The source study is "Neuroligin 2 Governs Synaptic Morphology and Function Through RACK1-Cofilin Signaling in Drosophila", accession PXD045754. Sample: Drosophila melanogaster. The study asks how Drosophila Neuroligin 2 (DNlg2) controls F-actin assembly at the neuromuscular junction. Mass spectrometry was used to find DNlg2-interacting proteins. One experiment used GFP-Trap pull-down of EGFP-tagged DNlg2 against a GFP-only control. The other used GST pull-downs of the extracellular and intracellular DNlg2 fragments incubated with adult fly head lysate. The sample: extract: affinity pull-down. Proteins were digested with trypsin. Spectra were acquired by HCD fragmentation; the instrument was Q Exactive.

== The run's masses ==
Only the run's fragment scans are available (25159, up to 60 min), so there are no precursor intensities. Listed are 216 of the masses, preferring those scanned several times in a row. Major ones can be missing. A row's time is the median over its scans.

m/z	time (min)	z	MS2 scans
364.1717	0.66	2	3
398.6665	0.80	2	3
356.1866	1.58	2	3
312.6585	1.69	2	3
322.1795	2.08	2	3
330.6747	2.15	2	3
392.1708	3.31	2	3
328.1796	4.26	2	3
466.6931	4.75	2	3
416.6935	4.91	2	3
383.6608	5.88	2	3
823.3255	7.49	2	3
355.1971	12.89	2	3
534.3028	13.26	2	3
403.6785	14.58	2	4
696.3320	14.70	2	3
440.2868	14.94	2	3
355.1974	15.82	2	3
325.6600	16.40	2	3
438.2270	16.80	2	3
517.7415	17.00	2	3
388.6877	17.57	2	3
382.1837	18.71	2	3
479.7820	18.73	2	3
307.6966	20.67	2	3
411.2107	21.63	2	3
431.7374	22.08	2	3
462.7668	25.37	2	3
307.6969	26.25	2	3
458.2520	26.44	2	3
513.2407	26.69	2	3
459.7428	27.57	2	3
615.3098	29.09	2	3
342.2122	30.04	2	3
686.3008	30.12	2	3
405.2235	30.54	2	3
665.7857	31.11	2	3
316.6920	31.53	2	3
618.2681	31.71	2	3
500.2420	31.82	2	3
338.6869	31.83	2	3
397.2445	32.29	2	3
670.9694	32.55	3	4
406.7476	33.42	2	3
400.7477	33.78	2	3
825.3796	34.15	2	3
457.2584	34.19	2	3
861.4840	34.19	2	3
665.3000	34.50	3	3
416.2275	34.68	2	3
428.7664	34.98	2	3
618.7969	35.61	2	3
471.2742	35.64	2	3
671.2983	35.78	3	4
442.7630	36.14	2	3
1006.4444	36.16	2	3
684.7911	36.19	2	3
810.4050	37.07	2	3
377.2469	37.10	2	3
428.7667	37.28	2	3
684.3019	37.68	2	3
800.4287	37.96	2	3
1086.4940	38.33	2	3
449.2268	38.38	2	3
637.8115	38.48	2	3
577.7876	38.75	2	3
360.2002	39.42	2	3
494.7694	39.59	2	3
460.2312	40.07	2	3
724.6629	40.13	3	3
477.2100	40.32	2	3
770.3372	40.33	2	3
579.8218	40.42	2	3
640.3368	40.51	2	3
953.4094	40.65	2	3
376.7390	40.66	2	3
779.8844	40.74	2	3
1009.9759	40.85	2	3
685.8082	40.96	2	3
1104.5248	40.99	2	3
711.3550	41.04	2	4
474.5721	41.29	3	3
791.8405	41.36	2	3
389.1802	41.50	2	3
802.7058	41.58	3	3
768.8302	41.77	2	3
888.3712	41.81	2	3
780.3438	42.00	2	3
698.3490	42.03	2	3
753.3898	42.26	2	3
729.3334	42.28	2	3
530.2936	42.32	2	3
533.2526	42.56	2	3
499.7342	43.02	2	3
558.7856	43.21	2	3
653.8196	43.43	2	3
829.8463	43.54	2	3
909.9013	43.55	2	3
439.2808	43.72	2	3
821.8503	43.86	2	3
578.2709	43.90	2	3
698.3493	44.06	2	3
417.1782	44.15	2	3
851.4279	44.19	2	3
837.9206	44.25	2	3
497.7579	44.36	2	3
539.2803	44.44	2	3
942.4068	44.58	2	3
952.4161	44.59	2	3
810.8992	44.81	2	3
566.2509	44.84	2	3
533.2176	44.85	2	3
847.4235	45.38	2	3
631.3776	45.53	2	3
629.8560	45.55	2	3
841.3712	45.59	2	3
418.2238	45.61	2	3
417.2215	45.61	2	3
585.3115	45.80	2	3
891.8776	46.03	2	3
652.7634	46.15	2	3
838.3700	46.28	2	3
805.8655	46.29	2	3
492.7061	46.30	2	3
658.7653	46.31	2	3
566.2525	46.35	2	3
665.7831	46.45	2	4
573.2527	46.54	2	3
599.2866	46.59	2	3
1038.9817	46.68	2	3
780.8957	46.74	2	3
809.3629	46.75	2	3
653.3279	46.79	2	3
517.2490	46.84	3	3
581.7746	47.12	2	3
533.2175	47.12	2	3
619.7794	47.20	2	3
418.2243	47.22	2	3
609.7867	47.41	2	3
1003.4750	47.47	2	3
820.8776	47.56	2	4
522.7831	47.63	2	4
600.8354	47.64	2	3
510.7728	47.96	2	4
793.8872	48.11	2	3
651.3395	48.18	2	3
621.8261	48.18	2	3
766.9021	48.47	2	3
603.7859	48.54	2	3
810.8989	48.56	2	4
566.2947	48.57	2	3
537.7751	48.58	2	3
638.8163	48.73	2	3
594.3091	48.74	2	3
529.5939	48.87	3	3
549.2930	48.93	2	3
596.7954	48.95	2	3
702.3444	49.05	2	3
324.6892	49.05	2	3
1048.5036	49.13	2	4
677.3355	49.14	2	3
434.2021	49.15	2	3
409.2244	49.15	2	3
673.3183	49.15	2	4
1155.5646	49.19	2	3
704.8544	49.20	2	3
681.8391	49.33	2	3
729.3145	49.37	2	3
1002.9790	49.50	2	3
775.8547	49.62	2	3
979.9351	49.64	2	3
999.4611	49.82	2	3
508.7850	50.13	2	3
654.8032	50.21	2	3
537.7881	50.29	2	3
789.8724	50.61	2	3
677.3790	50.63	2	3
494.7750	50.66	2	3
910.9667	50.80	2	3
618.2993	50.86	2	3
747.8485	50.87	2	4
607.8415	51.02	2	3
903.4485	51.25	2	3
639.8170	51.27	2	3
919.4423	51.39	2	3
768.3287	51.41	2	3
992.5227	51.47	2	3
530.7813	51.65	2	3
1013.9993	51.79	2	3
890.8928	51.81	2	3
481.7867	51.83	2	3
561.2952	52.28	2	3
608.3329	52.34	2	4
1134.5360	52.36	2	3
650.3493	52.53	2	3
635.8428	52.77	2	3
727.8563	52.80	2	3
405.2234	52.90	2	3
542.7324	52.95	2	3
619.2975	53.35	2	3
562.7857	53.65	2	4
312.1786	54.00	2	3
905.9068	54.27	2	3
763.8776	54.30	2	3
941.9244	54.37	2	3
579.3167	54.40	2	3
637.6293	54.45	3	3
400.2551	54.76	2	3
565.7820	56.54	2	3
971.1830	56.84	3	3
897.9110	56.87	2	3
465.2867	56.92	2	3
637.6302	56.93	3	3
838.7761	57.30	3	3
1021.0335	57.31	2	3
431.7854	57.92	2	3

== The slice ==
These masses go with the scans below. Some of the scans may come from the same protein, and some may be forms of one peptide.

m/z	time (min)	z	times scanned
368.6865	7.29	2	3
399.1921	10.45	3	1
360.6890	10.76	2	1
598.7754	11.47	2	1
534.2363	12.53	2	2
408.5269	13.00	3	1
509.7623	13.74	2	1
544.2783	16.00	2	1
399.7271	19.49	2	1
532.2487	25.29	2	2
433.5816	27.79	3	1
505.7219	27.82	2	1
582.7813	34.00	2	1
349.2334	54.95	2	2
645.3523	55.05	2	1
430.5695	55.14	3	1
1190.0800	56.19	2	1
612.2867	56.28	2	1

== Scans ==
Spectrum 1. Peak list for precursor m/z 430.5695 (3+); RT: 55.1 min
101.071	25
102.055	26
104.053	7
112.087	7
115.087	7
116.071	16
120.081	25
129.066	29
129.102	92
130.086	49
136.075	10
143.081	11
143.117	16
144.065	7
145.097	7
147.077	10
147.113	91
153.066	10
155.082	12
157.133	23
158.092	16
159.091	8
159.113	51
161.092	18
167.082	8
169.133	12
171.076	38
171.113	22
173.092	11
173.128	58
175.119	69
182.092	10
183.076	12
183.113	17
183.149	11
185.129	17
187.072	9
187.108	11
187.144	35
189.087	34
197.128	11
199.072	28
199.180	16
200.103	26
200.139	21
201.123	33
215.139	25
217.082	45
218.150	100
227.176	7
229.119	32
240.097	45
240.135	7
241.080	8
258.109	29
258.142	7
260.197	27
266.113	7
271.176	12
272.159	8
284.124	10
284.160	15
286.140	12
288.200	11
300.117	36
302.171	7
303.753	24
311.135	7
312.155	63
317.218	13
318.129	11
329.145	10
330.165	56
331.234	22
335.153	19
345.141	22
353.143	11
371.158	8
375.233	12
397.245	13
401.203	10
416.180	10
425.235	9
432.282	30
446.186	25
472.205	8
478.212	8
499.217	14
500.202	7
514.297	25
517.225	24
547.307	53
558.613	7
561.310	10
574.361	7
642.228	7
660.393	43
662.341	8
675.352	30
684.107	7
Peak labels:
  101.071 immonium Q
  102.055 immonium E
  129.102 y1-H2O
  130.086 y1-NH3
  147.113 y1
  161.092 a2
  171.076 b2-H2O
  189.087 b2
  200.139 y2-H2O
  201.123 y2-NH3
  218.150 y2
  300.117 b3-H2O
  311.135 internal EQA-H2O
  312.155 internal LDT-H2O
  318.129 b3
  329.145 internal EQA
  330.165 internal LDT
  331.234 y3
  345.141 internal SEQ
  401.203 internal DTIA
  416.180 internal SEQA
  432.282 y4
  446.186 b4
  499.217 b5-H2O
  500.202 b5-NH3
  517.225 b5
  547.307 y5
  660.393 y6
Putative peptide: TSEQALLDTIAK, probability 99%
Protein: ATP synthase subunit alpha, mitochondrial (blw, P35381)

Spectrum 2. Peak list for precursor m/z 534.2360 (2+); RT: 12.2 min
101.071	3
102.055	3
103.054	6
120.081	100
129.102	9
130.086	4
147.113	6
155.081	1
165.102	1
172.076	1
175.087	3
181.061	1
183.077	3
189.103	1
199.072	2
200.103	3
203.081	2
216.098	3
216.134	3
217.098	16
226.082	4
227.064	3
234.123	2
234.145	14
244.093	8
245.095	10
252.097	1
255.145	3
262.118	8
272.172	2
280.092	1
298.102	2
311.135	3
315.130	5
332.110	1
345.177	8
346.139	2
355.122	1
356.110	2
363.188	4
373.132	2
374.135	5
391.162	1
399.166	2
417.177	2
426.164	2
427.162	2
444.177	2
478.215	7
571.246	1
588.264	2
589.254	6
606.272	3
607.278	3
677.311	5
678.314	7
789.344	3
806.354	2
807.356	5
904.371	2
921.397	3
Peak labels:
  101.071 immonium Q
  102.055 immonium E
  120.081 immonium F
  129.102 y1-H2O
  130.086 y1-NH3
  147.113 y1
  200.103 internal AQ
  216.098 internal NE-CO
  216.134 y2-H2O
  226.082 internal NE-H2O
  234.123 a2
  234.145 y2
  244.093 internal NE
  245.095 b2-NH3
  262.118 b2
  315.130 internal NEA
  332.110 internal DES
  345.177 y3-H2O
  363.188 y3
  374.135 b3-NH3
  391.162 b3
  478.215 y4
  588.264 y5-H2O
  606.272 y5
  677.311 y6
  806.354 y7
Putative peptide: FNEAQDESK, probability 99%
Protein: ATP synthase subunit alpha, mitochondrial (blw, P35381)

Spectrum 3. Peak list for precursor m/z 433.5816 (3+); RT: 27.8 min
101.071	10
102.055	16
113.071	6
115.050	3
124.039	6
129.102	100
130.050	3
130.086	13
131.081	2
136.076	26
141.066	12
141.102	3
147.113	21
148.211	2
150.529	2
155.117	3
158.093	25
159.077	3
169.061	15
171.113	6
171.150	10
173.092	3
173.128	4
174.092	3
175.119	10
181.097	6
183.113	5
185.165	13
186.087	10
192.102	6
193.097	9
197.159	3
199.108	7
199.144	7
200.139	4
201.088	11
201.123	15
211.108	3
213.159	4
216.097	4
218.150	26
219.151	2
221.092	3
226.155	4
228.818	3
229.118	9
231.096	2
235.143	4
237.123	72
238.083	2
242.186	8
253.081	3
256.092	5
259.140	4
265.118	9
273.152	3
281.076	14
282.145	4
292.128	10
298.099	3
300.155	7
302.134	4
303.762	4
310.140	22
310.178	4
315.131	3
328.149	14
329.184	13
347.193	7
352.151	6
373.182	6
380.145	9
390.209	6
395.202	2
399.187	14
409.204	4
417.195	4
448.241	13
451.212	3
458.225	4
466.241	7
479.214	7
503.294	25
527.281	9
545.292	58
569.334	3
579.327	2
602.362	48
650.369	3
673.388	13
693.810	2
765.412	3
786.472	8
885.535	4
Peak labels:
  102.055 immonium E
  129.102 y1-H2O
  130.086 y1-NH3
  147.113 y1
  158.093 a2
  169.061 b2-NH3
  186.087 b2
  200.139 y2-H2O
  201.123 y2-NH3
  218.150 y2
  273.152 y5(2+)
  282.145 internal AEV-H2O
  298.099 b3-NH3
  300.155 internal AEV
  302.134 internal TEA
  310.140 internal PTE-H2O
  315.131 b3
  328.149 internal PTE
  329.184 y3-H2O
  347.193 y3
  399.187 internal PTEA
  448.241 y4
  527.281 y5-H2O
  545.292 y5
  673.388 y6
  786.472 y7
  885.535 y8
Putative peptide: NAEVVLKPTEAK, probability 99%
Protein: Tripeptidyl-peptidase 2 (TppII, Q9V6K1)

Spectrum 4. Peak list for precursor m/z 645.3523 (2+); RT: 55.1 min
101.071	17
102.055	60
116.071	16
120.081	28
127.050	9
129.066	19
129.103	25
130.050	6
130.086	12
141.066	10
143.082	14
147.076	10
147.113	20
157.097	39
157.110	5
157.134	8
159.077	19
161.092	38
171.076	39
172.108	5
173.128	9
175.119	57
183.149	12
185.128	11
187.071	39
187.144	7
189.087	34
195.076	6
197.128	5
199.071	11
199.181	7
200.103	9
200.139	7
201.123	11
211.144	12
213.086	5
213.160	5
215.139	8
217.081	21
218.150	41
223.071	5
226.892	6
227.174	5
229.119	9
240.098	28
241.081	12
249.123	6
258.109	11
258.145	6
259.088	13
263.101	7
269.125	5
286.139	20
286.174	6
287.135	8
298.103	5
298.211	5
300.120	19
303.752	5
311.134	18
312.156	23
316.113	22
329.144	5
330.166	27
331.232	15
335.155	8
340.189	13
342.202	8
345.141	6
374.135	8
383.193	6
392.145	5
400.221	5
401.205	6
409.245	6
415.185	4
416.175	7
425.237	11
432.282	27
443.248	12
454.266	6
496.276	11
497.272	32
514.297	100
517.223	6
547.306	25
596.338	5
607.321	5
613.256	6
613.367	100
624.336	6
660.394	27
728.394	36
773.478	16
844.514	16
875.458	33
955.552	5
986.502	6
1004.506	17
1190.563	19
Same neutral mass as scan 1, in a different charge state and at about the same time. The peaks in common include that scan's b2, b5, y1, y2, y3, y4, y5 and y6.
Peak labels:
  101.071 immonium Q
  102.055 immonium E
  129.103 y1-H2O
  130.086 y1-NH3
  147.113 y1
  161.092 a2
  171.076 b2-H2O
  189.087 b2
  200.139 y2-H2O
  201.123 y2-NH3
  218.150 y2
  286.174 internal TIA
  298.211 internal ALL
  300.120 b3-H2O
  311.134 internal EQA-H2O
  312.156 internal LDT-H2O
  329.144 internal EQA
  330.166 internal LDT
  331.232 y3
  342.202 internal LLD
  345.141 internal SEQ
  401.205 internal DTIA
  416.175 internal SEQA
  432.282 y4
  443.248 internal LLDT
  517.223 b5
  547.306 y5
  660.394 y6
  773.478 y7
  844.514 y8
  955.552 y9-NH3
Putative peptide: TSEQALLDTIAK, probability 99%
Protein: ATP synthase subunit alpha, mitochondrial (blw, P35381)
Probable second peptide in the scan: VGEEFDVPLER, 2+, precursor 645.32. Ions: b2 157.097, y1 175.119, b3 286.139, b4 415.185, y4 514.297, y5 613.367, y6 728.394, y7 875.458, y8 1004.506, y10 1190.563

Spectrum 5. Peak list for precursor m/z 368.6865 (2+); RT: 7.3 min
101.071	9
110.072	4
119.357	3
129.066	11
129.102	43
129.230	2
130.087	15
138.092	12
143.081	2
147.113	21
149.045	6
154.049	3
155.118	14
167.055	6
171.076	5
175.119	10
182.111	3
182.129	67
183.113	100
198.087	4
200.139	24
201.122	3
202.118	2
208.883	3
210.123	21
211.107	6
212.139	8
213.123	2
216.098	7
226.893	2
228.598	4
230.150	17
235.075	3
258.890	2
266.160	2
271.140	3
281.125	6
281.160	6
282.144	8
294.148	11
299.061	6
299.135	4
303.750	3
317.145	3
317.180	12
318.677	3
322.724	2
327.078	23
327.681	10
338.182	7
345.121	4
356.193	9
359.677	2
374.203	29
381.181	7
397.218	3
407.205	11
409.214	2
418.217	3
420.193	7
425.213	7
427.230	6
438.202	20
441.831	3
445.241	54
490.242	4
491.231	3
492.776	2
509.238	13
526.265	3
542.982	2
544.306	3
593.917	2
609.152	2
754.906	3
Peak labels:
  101.071 a1
  129.102 y1-H2O
  130.087 y1-NH3
  147.113 y1
  198.087 internal AGS-H2O
  200.139 a2
  210.123 b2-H2O
  211.107 b2-NH3
  216.098 internal AGS
  230.150 y2-CH4SO
  281.160 b3-H2O
  282.144 b3-NH3
  294.148 y2
  317.180 y3-CH4SO
  338.182 b4-H2O
  356.193 b4
  359.677 precursor-H2O(2+)
  374.203 y4-CH4SO
  381.181 y3
  420.193 y4-H2O
  425.213 b5-H2O
  438.202 y4
  445.241 y5-CH4SO
  491.231 y5-H2O
  509.238 y5
  526.265 b6-CH4SO
  544.306 y6-CH4SO
Putative peptide: QVAGSM[Oxidation]K, probability 99%
Protein: ATP synthase subunit alpha, mitochondrial (blw, P35381)

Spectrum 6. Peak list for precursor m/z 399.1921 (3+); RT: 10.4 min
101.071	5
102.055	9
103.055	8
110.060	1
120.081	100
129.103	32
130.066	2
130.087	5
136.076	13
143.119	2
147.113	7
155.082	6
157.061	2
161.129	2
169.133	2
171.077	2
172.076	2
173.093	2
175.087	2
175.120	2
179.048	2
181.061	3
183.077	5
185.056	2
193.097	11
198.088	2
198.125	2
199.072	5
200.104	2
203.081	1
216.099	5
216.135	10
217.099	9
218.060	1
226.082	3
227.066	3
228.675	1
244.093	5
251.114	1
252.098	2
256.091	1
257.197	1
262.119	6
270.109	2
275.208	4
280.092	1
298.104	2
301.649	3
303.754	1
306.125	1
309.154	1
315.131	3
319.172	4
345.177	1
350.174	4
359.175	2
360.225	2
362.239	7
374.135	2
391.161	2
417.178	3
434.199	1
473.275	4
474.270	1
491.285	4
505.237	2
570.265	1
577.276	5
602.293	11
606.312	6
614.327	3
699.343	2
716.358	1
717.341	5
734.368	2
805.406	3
Relative to scan 2, this peptide measures about 128.10 Da heavier. Shared peaks include that scan's b2, b3 and y1. Moved by the same mass: scan 2's y2 to 362.239 (y3 here), y3 to 491.285 (y4 here), y4 to 606.312 (y5 here), y5 to 734.368 (y6 here), y6 to 805.406 (y7 here).
Peak labels:
  101.071 immonium Q
  102.055 immonium E
  120.081 immonium F
  129.103 y1-H2O
  130.087 y1-NH3
  147.113 y1
  198.125 internal SK-H2O
  200.104 internal AQ
  216.099 internal NE-CO
  216.135 internal SK
  226.082 internal NE-H2O
  244.093 internal NE
  257.197 y2-H2O
  262.119 b2
  275.208 y2
  315.131 internal NEA
  345.177 internal ESK
  359.175 y6-NH3(2+)
  362.239 y3
  374.135 b3-NH3
  391.161 b3
  473.275 y4-H2O
  491.285 y4
  606.312 y5
  716.358 y6-H2O
  717.341 y6-NH3
  734.368 y6
  805.406 y7
Putative peptide: FNEAQDESKK, probability 99%
Protein: ATP synthase subunit alpha, mitochondrial (blw, P35381)
Probable second peptide in the scan: VPPADGSR, 2+, precursor 399.71. Ions: y1 175.120, y3 319.172, y4 434.199, y5 505.237, y6 602.293, y7 699.343

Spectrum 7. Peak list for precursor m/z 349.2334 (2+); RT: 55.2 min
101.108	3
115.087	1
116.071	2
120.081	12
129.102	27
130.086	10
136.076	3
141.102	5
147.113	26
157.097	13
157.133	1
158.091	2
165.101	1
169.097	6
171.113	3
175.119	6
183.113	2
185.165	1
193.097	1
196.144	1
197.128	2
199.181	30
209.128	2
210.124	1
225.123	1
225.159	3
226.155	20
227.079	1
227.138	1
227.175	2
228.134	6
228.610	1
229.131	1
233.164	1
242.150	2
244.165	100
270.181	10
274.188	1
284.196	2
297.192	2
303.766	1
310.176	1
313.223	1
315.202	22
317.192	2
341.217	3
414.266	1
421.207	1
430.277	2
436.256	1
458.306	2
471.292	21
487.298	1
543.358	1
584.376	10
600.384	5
Peak labels:
  101.108 immonium K
  129.102 y1-H2O
  130.086 y1-NH3
  141.102 internal AP-CO
  147.113 y1
  157.097 internal GV
  169.097 internal AP
  171.113 internal LG
  199.181 a2
  226.155 y2-H2O
  227.138 y2-NH3
  227.175 b2
  228.134 internal GVA
  244.165 y2
  270.181 internal LGV
  284.196 b3
  297.192 y3-H2O
  315.202 y3
  341.217 internal LGVA
  414.266 y4
  471.292 y5
  584.376 y6
Putative peptide: ILGVAPK, probability 99%
Protein: ATP synthase subunit alpha, mitochondrial (blw, P35381)

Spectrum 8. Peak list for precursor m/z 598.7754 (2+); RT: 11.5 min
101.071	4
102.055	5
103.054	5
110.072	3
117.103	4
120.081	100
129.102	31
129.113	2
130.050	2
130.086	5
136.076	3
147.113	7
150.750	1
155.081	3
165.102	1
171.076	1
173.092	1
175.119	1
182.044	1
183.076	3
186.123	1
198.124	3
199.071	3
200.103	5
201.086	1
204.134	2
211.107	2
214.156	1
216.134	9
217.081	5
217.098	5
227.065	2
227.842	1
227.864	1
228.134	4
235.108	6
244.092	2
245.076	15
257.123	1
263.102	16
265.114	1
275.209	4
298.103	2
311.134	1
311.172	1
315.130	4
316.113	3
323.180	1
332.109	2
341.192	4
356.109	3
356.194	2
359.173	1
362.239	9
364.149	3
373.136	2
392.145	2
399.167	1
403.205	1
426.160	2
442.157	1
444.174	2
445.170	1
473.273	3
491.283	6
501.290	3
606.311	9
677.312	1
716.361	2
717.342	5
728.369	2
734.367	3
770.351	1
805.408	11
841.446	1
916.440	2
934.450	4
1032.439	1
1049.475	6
Compared with scan 6, the neutral mass is about 0.98 Da heavier. The peaks in common include scan 6's y1, y2, y3, y4, y5, y6 and y7. Shifted by that mass: that scan's b2 to 263.102, b3 to 392.145.
Peak labels:
  101.071 immonium Q
  102.055 immonium E
  120.081 immonium F
  129.102 y1-H2O
  130.086 y1-NH3
  147.113 y1
  173.092 internal EA-CO
  183.076 internal EA-H2O
  198.124 internal SK-H2O
  199.071 internal ES-H2O
  200.103 internal AQ
  201.086 internal EA
  216.134 internal SK
  217.081 internal ES
  227.065 internal N[Deamidated]E-H2O
  235.108 a2
  244.092 internal QD
  245.076 internal N[Deamidated]E
  263.102 b2
  275.209 y2
  298.103 internal N[Deamidated]EA-H2O
  315.130 internal AQD
  316.113 internal N[Deamidated]EA
  332.109 internal DES
  359.173 y6-NH3(2+)
  362.239 y3
  364.149 a3
  373.136 internal QDE
  392.145 b3
  403.205 y7(2+)
  444.174 internal N[Deamidated]EAQ
  445.170 b4-H2O
  473.273 y4-H2O
  491.283 y4
  606.311 y5
  716.361 y6-H2O
  717.342 y6-NH3
  734.367 y6
  805.408 y7
  916.440 y8-H2O
  934.450 y8
  1032.439 b9-H2O
  1049.475 y9
Putative peptide: FN[Deamidated]EAQDESKK, probability 99%
Protein: ATP synthase subunit alpha, mitochondrial (blw, P35381)

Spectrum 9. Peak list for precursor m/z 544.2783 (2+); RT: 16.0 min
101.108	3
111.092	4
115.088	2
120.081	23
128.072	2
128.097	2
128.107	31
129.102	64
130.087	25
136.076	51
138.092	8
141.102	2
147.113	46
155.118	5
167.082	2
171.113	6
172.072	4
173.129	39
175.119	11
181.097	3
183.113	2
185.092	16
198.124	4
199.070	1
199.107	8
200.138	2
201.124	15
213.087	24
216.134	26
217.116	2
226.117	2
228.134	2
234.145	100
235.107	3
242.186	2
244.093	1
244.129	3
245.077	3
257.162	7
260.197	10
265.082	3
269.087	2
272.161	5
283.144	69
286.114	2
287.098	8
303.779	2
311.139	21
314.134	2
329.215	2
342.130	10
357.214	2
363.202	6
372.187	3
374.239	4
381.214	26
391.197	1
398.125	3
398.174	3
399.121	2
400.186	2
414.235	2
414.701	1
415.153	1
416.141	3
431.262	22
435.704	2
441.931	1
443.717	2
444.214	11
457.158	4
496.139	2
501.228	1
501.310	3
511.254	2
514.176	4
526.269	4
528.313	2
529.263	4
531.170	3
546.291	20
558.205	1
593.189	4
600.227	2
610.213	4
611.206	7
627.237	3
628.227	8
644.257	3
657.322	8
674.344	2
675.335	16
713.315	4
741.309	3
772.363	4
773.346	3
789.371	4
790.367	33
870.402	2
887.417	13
Peak labels:
  101.108 immonium K
  129.102 y1-H2O
  130.087 y1-NH3
  147.113 y1
  173.129 a2
  183.113 b2-H2O
  201.124 b2
  242.186 y2-H2O
  260.197 y2
  287.098 internal N[Deamidated]GN
  314.134 internal TPD
  342.130 internal PDE
  357.214 y3-NH3
  374.239 y3
  400.186 internal N[Deamidated]GNI
  414.235 y4-NH3
  416.141 internal EN[Deamidated]GN
  431.262 y4
  435.704 y8-NH3(2+)
  444.214 y8(2+)
  457.158 internal PDEN[Deamidated]
  514.176 internal PDEN[Deamidated]G
  529.263 y5-NH3
  546.291 y5
  628.227 internal PDEN[Deamidated]GN
  657.322 y6-H2O
  675.335 y6
  773.346 y7-NH3
  790.367 y7
  887.417 y8
Putative peptide: VTPDEN[Deamidated]GNIK, probability 90%
Protein: Tripeptidyl-peptidase 2 (TppII, Q9V6K1)

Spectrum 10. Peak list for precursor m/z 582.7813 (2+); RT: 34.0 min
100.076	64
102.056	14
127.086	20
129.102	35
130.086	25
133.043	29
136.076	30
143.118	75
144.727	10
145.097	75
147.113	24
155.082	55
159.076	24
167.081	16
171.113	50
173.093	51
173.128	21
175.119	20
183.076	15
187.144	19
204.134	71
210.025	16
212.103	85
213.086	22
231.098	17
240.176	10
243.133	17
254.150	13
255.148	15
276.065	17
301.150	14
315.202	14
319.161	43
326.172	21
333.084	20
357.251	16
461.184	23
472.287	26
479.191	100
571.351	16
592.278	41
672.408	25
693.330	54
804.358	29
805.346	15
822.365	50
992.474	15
Peak labels:
  102.056 immonium E
  129.102 y1-H2O
  130.086 y1-NH3
  133.043 immonium C(cam)
  143.118 internal GL-CO
  145.097 a2
  147.113 y1
  155.082 b2-H2O
  159.076 internal TG
  171.113 internal GL
  173.093 b2
  204.134 y2
  212.103 b3-H2O
  213.086 internal ET-H2O
  231.098 internal ET
  243.133 internal LE
  276.065 internal C[Carbamidomethyl]D
  301.150 y3-H2O
  319.161 y3
  333.084 internal C[Carbamidomethyl]DG
  461.184 y4-H2O
  479.191 y4
  592.278 y5
  693.330 y6
  804.358 y7-H2O
  805.346 y7-NH3
  822.365 y7
  992.474 y9
Putative peptide: ATGLETLC[Carbamidomethyl]DGK, probability 99%
Protein: Tripeptidyl-peptidase 2 (TppII, Q9V6K1)

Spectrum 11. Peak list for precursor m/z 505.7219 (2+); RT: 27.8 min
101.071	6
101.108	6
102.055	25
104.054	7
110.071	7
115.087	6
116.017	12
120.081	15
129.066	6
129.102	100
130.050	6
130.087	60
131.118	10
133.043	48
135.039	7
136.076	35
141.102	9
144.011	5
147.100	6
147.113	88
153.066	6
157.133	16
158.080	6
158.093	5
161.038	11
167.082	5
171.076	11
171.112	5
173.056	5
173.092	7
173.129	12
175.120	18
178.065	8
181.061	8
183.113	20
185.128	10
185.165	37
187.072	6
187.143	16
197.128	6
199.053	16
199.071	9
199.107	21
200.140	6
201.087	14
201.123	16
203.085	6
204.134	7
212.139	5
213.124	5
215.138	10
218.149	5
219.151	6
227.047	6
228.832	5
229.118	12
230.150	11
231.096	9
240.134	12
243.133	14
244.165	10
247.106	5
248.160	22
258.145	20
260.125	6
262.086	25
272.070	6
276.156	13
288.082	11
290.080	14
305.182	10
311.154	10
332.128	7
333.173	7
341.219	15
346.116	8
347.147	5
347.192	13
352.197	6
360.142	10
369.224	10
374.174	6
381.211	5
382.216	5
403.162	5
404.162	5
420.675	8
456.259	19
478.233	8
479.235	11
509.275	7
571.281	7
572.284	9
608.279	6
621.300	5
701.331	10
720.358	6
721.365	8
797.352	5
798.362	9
Peak labels:
  101.108 immonium K
  102.055 immonium E
  104.054 immonium M
  129.102 y1-H2O
  130.087 y1-NH3
  133.043 a1
  147.113 y1
  258.145 y2-H2O
  262.086 a2
  272.070 b2-H2O
  276.156 y2
  290.080 b2
  332.128 internal EMA
  347.192 y3
  374.174 internal LEM
  403.162 b3
  478.233 y4
  720.358 y6
  721.365 y6 13C
Putative peptide: C[Carbamidomethyl]ELEMAEK picked at isotope +1, probability 99%
Protein: Tripeptidyl-peptidase 2 (TppII, Q9V6K1)

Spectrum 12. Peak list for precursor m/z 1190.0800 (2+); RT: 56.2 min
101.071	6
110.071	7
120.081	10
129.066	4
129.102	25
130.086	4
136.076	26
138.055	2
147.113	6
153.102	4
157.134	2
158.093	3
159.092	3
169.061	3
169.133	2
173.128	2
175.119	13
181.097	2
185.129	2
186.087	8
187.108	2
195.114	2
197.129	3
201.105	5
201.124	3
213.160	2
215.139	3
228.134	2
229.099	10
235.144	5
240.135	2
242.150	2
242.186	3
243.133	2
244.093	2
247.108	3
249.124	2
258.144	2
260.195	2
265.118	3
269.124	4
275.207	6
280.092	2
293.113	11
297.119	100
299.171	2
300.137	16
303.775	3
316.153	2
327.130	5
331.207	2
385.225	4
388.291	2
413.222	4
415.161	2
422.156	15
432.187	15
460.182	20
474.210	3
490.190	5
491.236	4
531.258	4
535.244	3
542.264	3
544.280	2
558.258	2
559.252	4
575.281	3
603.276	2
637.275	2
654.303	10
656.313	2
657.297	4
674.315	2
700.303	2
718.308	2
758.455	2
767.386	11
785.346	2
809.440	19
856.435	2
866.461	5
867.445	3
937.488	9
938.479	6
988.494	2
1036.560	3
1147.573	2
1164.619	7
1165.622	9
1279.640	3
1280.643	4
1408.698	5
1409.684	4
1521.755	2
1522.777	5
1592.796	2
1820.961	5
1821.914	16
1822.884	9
Peak labels:
  101.071 immonium Q
  136.076 immonium Y
  157.134 internal AI-CO
  158.093 y1-NH3
  169.061 b2
  169.133 internal VP-CO
  175.119 y1
  185.129 internal AI
  186.087 internal GQ
  197.129 internal VP
  201.105 internal PM-CO
  213.160 internal VI
  215.139 internal IE-CO
  228.134 internal QV
  229.099 internal PM
  243.133 internal IE
  244.093 internal DQ
  269.124 a3
  280.092 b3-NH3
  297.119 b3
  299.171 internal QVA
  300.137 internal PMA
  331.207 y3
  413.222 internal PMAI
  432.187 a4
  460.182 b4
  474.210 y4-NH3
  491.236 y4
  531.258 a5
  542.264 internal PMAIE
  559.252 b5
  637.275 y5-NH3
  654.303 y5
  656.313 b6
  767.386 y6
  866.461 y7
  937.488 y8
  1036.560 y9
  1147.573 y10-NH3
  1164.619 y10
  1165.622 y10 13C
  1279.640 y11
  1280.643 y11 13C
  1408.698 y12
  1521.755 y13
  1592.796 y14
Putative peptide: [Gln->pyro-Glu]-QGQYVPMAIEDQVAVIYC[Carbamidomethyl]GVR, probability 99%
Protein: ATP synthase subunit alpha, mitochondrial (blw, P35381)

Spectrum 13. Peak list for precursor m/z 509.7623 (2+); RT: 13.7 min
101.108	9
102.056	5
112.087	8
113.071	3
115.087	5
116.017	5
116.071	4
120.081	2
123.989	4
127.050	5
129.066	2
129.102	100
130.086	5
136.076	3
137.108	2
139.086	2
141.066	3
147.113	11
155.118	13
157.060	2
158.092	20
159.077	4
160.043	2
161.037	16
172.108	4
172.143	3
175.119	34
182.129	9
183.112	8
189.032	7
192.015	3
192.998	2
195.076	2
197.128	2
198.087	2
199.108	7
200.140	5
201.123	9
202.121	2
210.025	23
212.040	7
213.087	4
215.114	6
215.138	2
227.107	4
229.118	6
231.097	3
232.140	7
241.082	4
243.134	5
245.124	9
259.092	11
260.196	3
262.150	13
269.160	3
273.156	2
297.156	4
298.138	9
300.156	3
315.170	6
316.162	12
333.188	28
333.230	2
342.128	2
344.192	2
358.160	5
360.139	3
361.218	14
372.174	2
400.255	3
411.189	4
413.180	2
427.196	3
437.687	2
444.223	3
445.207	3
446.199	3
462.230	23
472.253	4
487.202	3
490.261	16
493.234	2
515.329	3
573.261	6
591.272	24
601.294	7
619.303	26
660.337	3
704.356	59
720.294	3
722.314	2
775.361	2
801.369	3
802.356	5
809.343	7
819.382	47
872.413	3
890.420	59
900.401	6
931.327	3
Peak labels:
  101.108 a1
  102.056 immonium E
  112.087 immonium R-NH3
  141.066 internal TG-H2O
  158.092 y1-NH3
  159.077 internal TG
  172.143 a2
  175.119 y1
  182.129 b2-H2O
  183.112 b2-NH3
  200.140 b2
  201.123 internal DL-CO
  213.087 internal ET-H2O
  215.114 y2-NH3
  215.138 internal LE-CO
  229.118 internal DL
  231.097 internal ET
  232.140 y2
  241.082 internal EE-H2O
  243.134 internal LE
  259.092 internal EE
  297.156 b3-H2O
  298.138 b3-NH3
  300.156 internal ADL
  315.170 b3
  316.162 y3-NH3
  333.188 y3
  342.128 internal EET-H2O
  358.160 internal DLE
  360.139 internal EET
  372.174 internal LEE
  444.223 y4-H2O
  445.207 y4-NH3
  462.230 y4
  487.202 internal DLEE
  573.261 y5-H2O
  591.272 y5
  704.356 y6
  801.369 y7-H2O
  802.356 y7-NH3
  819.382 y7
  872.413 y8-H2O
  890.420 y8
Putative peptide: KADLEETGR, probability 99%
Protein: ATP synthase subunit alpha, mitochondrial (blw, P35381)

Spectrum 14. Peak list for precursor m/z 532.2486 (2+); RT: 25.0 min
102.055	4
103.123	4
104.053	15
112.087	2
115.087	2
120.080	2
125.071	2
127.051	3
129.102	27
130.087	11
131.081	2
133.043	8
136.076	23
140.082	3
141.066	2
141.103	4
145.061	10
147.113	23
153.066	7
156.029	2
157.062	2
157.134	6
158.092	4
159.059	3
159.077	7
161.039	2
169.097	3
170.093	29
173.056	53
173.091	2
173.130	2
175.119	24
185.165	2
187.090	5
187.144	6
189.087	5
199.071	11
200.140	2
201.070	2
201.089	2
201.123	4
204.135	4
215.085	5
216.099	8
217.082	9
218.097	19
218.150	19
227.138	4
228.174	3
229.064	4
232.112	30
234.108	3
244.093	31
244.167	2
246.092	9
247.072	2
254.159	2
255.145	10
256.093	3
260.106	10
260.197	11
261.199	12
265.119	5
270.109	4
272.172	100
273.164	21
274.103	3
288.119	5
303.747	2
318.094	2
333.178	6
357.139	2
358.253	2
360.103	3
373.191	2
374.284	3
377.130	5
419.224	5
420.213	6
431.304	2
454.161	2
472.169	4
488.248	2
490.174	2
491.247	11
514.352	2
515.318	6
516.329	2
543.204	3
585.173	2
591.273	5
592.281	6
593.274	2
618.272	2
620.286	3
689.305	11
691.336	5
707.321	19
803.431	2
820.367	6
Peak labels:
  102.055 immonium E
  129.102 y1-H2O
  130.087 y1-NH3
  145.061 a2
  147.113 y1
  173.056 b2
  200.140 y2-H2O
  201.123 y2-NH3
  216.099 a3
  218.150 y2
  244.093 b3
  256.093 internal ASD-H2O
  270.109 internal SEA-H2O
  274.103 internal ASD
  288.119 internal SEA
  333.178 y3
  420.213 y4
  491.247 y5
  620.286 y6
  689.305 y7-H2O
  707.321 y7
Putative peptide: DGAISEASDAK, probability 99%
Protein: ATP synthase subunit alpha, mitochondrial (blw, P35381)
Probable second peptide in the scan: C[Carbamidomethyl]VLVGDGGTGK, 2+, precursor 531.77. Ions: y2 204.135, b2 260.106, b3 373.191, y5 419.224, y7 591.273, y9 803.431

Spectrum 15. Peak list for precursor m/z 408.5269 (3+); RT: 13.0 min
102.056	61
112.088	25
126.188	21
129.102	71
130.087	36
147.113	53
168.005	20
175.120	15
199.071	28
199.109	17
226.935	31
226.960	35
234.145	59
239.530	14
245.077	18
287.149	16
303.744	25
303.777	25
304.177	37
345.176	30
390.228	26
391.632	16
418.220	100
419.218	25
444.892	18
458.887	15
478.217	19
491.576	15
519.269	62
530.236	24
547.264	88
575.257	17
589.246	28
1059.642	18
Compared with scan 2, this peptide measures about 156.10 Da heavier. Shared peaks include scan 2's y1, y2 and y4. Shifted by that mass: scan 2's b2 to 418.220 (b3 here), b3 to 547.264 (b4 here).
Peak labels:
  102.056 immonium E
  112.088 immonium R-NH3
  129.102 y1-H2O
  130.087 y1-NH3
  147.113 y1
  234.145 y2
  245.077 internal DE
  287.149 b2-NH3
  304.177 b2
  345.176 y3-H2O
  390.228 a3
  418.220 b3
  478.217 y4
  519.269 a4
  530.236 b4-NH3
  547.264 b4
  589.246 y5-NH3
Putative peptide: RFNEAQDESK, probability 99%
Protein: ATP synthase subunit alpha, mitochondrial (blw, P35381)

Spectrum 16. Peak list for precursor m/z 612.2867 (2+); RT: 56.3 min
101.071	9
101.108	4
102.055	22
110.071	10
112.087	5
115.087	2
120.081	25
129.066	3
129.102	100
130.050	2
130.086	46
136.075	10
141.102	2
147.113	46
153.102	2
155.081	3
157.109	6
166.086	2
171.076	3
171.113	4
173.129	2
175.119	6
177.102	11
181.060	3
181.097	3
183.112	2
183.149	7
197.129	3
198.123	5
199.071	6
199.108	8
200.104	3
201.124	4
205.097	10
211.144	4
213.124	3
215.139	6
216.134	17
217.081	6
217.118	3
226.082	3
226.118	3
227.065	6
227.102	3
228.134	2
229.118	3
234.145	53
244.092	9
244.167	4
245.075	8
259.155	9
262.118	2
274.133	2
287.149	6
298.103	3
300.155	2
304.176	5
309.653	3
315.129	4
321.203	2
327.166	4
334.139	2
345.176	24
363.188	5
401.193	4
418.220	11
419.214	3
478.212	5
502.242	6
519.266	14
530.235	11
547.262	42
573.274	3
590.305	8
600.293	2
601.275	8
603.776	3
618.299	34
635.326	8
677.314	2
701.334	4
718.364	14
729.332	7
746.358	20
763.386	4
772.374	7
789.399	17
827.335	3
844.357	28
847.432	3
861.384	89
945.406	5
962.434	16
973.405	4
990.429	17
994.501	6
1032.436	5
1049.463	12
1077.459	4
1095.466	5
The same neutral mass as scan 15, in a different charge state, but 43 min later. Shared peaks include that scan's b2, b3, b4, y1, y2 and y4.
Peak labels:
  101.071 immonium Q
  101.108 immonium K
  102.055 immonium E
  112.087 immonium R-NH3
  120.081 immonium F
  129.102 y1-H2O
  130.086 y1-NH3
  147.113 y1
  199.071 internal ES-H2O
  200.104 internal AQ
  216.134 y2-H2O
  217.081 internal ES
  217.118 y2-NH3
  226.082 internal NE-H2O
  227.065 internal DE-H2O
  234.145 y2
  244.092 internal NE
  245.075 internal DE
  262.118 internal FN
  287.149 b2-NH3
  304.176 b2
  309.653 b5(2+)
  315.129 internal NEA
  345.176 y3-H2O
  363.188 y3
  401.193 b3-NH3
  418.220 b3
  478.212 y4
  519.266 a4
  530.235 b4-NH3
  547.262 b4
  590.305 a5
  600.293 b5-H2O
  601.275 b5-NH3
  603.776 precursor-NH3(2+)
  618.299 b5
  677.314 y6
  718.364 a6
  729.332 b6-NH3
  746.358 b6
  844.357 b7-NH3
  861.384 b7
  962.434 a8
  973.405 b8-NH3
  990.429 b8
  1049.463 y9-H2O
  1077.459 b9
Putative peptide: RFNEAQDESK, probability 99%
Protein: ATP synthase subunit alpha, mitochondrial (blw, P35381)

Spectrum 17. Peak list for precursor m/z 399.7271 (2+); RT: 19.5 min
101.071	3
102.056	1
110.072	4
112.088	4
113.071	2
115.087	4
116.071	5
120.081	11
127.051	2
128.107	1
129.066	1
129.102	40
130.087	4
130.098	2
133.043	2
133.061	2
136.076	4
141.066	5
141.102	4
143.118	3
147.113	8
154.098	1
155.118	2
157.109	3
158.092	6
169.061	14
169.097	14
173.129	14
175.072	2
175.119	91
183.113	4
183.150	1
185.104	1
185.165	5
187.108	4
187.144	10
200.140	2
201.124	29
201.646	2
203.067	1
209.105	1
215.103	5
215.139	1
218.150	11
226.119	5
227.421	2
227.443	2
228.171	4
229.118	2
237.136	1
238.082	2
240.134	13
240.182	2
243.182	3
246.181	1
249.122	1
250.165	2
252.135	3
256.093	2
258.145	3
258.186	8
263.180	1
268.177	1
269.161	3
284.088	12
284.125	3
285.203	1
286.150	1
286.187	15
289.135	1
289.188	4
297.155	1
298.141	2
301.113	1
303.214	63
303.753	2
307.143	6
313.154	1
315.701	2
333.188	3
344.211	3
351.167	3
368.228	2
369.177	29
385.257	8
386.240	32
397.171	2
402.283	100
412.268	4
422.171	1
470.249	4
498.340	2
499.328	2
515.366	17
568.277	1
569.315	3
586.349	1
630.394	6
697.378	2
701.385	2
Peak labels:
  101.071 immonium Q
  112.088 immonium R-NH3
  141.066 a2
  157.109 y1-H2O
  158.092 y1-NH3
  169.061 b2
  175.119 y1
  201.124 internal DI-CO
  228.171 internal VK
  229.118 internal DI
  256.093 a3
  258.186 y4(2+)
  284.088 b3
  285.203 y2-H2O
  286.187 y2-NH3
  303.214 y2
  315.701 y5(2+)
  344.211 y6(2+)
  369.177 a4
  385.257 y3-NH3
  397.171 b4
  402.283 y3
  498.340 y4-NH3
  515.366 y4
  630.394 y5
Putative peptide: [Gln->pyro-Glu]-QGDIVKR, probability 99%
Protein: ATP synthase subunit alpha, mitochondrial (blw, P35381)

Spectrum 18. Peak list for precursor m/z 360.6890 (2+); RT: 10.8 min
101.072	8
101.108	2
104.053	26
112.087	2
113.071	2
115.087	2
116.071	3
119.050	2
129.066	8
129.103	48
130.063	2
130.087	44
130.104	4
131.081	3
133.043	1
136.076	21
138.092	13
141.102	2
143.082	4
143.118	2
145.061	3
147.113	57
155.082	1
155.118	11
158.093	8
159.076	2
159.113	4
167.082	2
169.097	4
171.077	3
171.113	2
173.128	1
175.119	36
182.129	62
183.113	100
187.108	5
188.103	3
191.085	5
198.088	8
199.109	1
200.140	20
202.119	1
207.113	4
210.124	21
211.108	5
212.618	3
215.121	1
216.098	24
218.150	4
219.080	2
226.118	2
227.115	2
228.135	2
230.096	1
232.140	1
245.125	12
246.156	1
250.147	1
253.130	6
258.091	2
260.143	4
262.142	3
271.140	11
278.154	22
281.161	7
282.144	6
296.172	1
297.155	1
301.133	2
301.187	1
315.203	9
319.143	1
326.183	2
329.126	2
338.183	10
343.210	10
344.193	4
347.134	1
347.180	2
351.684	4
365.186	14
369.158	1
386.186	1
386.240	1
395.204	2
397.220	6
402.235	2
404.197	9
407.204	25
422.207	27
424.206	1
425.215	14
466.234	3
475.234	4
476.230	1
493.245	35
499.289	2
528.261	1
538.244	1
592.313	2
Compared with scan 5, the neutral mass is about 16.00 Da lighter. Recurring here: that scan's y1. Shifted by that mass: scan 5's y2 to 278.154, y3 to 365.186, y4 to 422.207, y5 to 493.245.
Peak labels:
  101.072 a1
  101.108 immonium K
  104.053 immonium M
  129.103 y1-H2O
  130.087 y1-NH3
  147.113 y1
  198.088 internal AGS-H2O
  200.140 a2
  210.124 b2-H2O
  211.108 b2-NH3
  216.098 internal AGS
  228.135 b2
  260.143 y2-H2O
  278.154 y2
  281.161 b3-H2O
  282.144 b3-NH3
  338.183 b4-H2O
  351.684 precursor-H2O(2+)
  365.186 y3
  404.197 y4-H2O
  422.207 y4
  425.215 b5-H2O
  475.234 y5-H2O
  493.245 y5
  592.313 y6
Putative peptide: QVAGSMK, probability 99%
Protein: ATP synthase subunit alpha, mitochondrial (blw, P35381)

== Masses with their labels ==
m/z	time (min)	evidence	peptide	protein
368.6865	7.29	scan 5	QVAGSM[Oxidation]K	blw
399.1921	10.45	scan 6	FNEAQDESKK	blw
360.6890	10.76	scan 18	QVAGSMK	blw
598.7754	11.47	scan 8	FN[Deamidated]EAQDESKK	blw
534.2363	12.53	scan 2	FNEAQDESK	blw
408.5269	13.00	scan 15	RFNEAQDESK	blw
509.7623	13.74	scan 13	KADLEETGR	blw
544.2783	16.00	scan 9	VTPDEN[Deamidated]GNIK	TppII
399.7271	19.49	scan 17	[Gln->pyro-Glu]-QGDIVKR	blw
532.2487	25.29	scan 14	DGAISEASDAK	blw
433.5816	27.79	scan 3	NAEVVLKPTEAK	TppII
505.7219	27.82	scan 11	C[Carbamidomethyl]ELEMAEK picked at isotope +1	TppII
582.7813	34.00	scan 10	ATGLETLC[Carbamidomethyl]DGK	TppII
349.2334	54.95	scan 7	ILGVAPK	blw
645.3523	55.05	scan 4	TSEQALLDTIAK	blw
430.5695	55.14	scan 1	TSEQALLDTIAK	blw
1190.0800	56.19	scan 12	[Gln->pyro-Glu]-QGQYVPMAIEDQVAVIYC[Carbamidomethyl]GVR	blw
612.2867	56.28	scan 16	RFNEAQDESK	blw

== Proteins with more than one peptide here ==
- Scans 1, 2, 4, 5, 6, 7, 8, 12, 13, 14, 15, 16, 17 and 18: 10 peptides of ATP synthase subunit alpha, mitochondrial (blw, P35381). These scans cover residues 58-72, 126-132, 230-240, 427-433, 472-492 and 516-538 of its 552 residues.
- Scans 3, 9, 10 and 11: 4 peptides of Tripeptidyl-peptidase 2 (TppII, Q9V6K1). These scans cover residues 138-148, 170-179, 906-917 and 1208-1215 of its 1441 residues.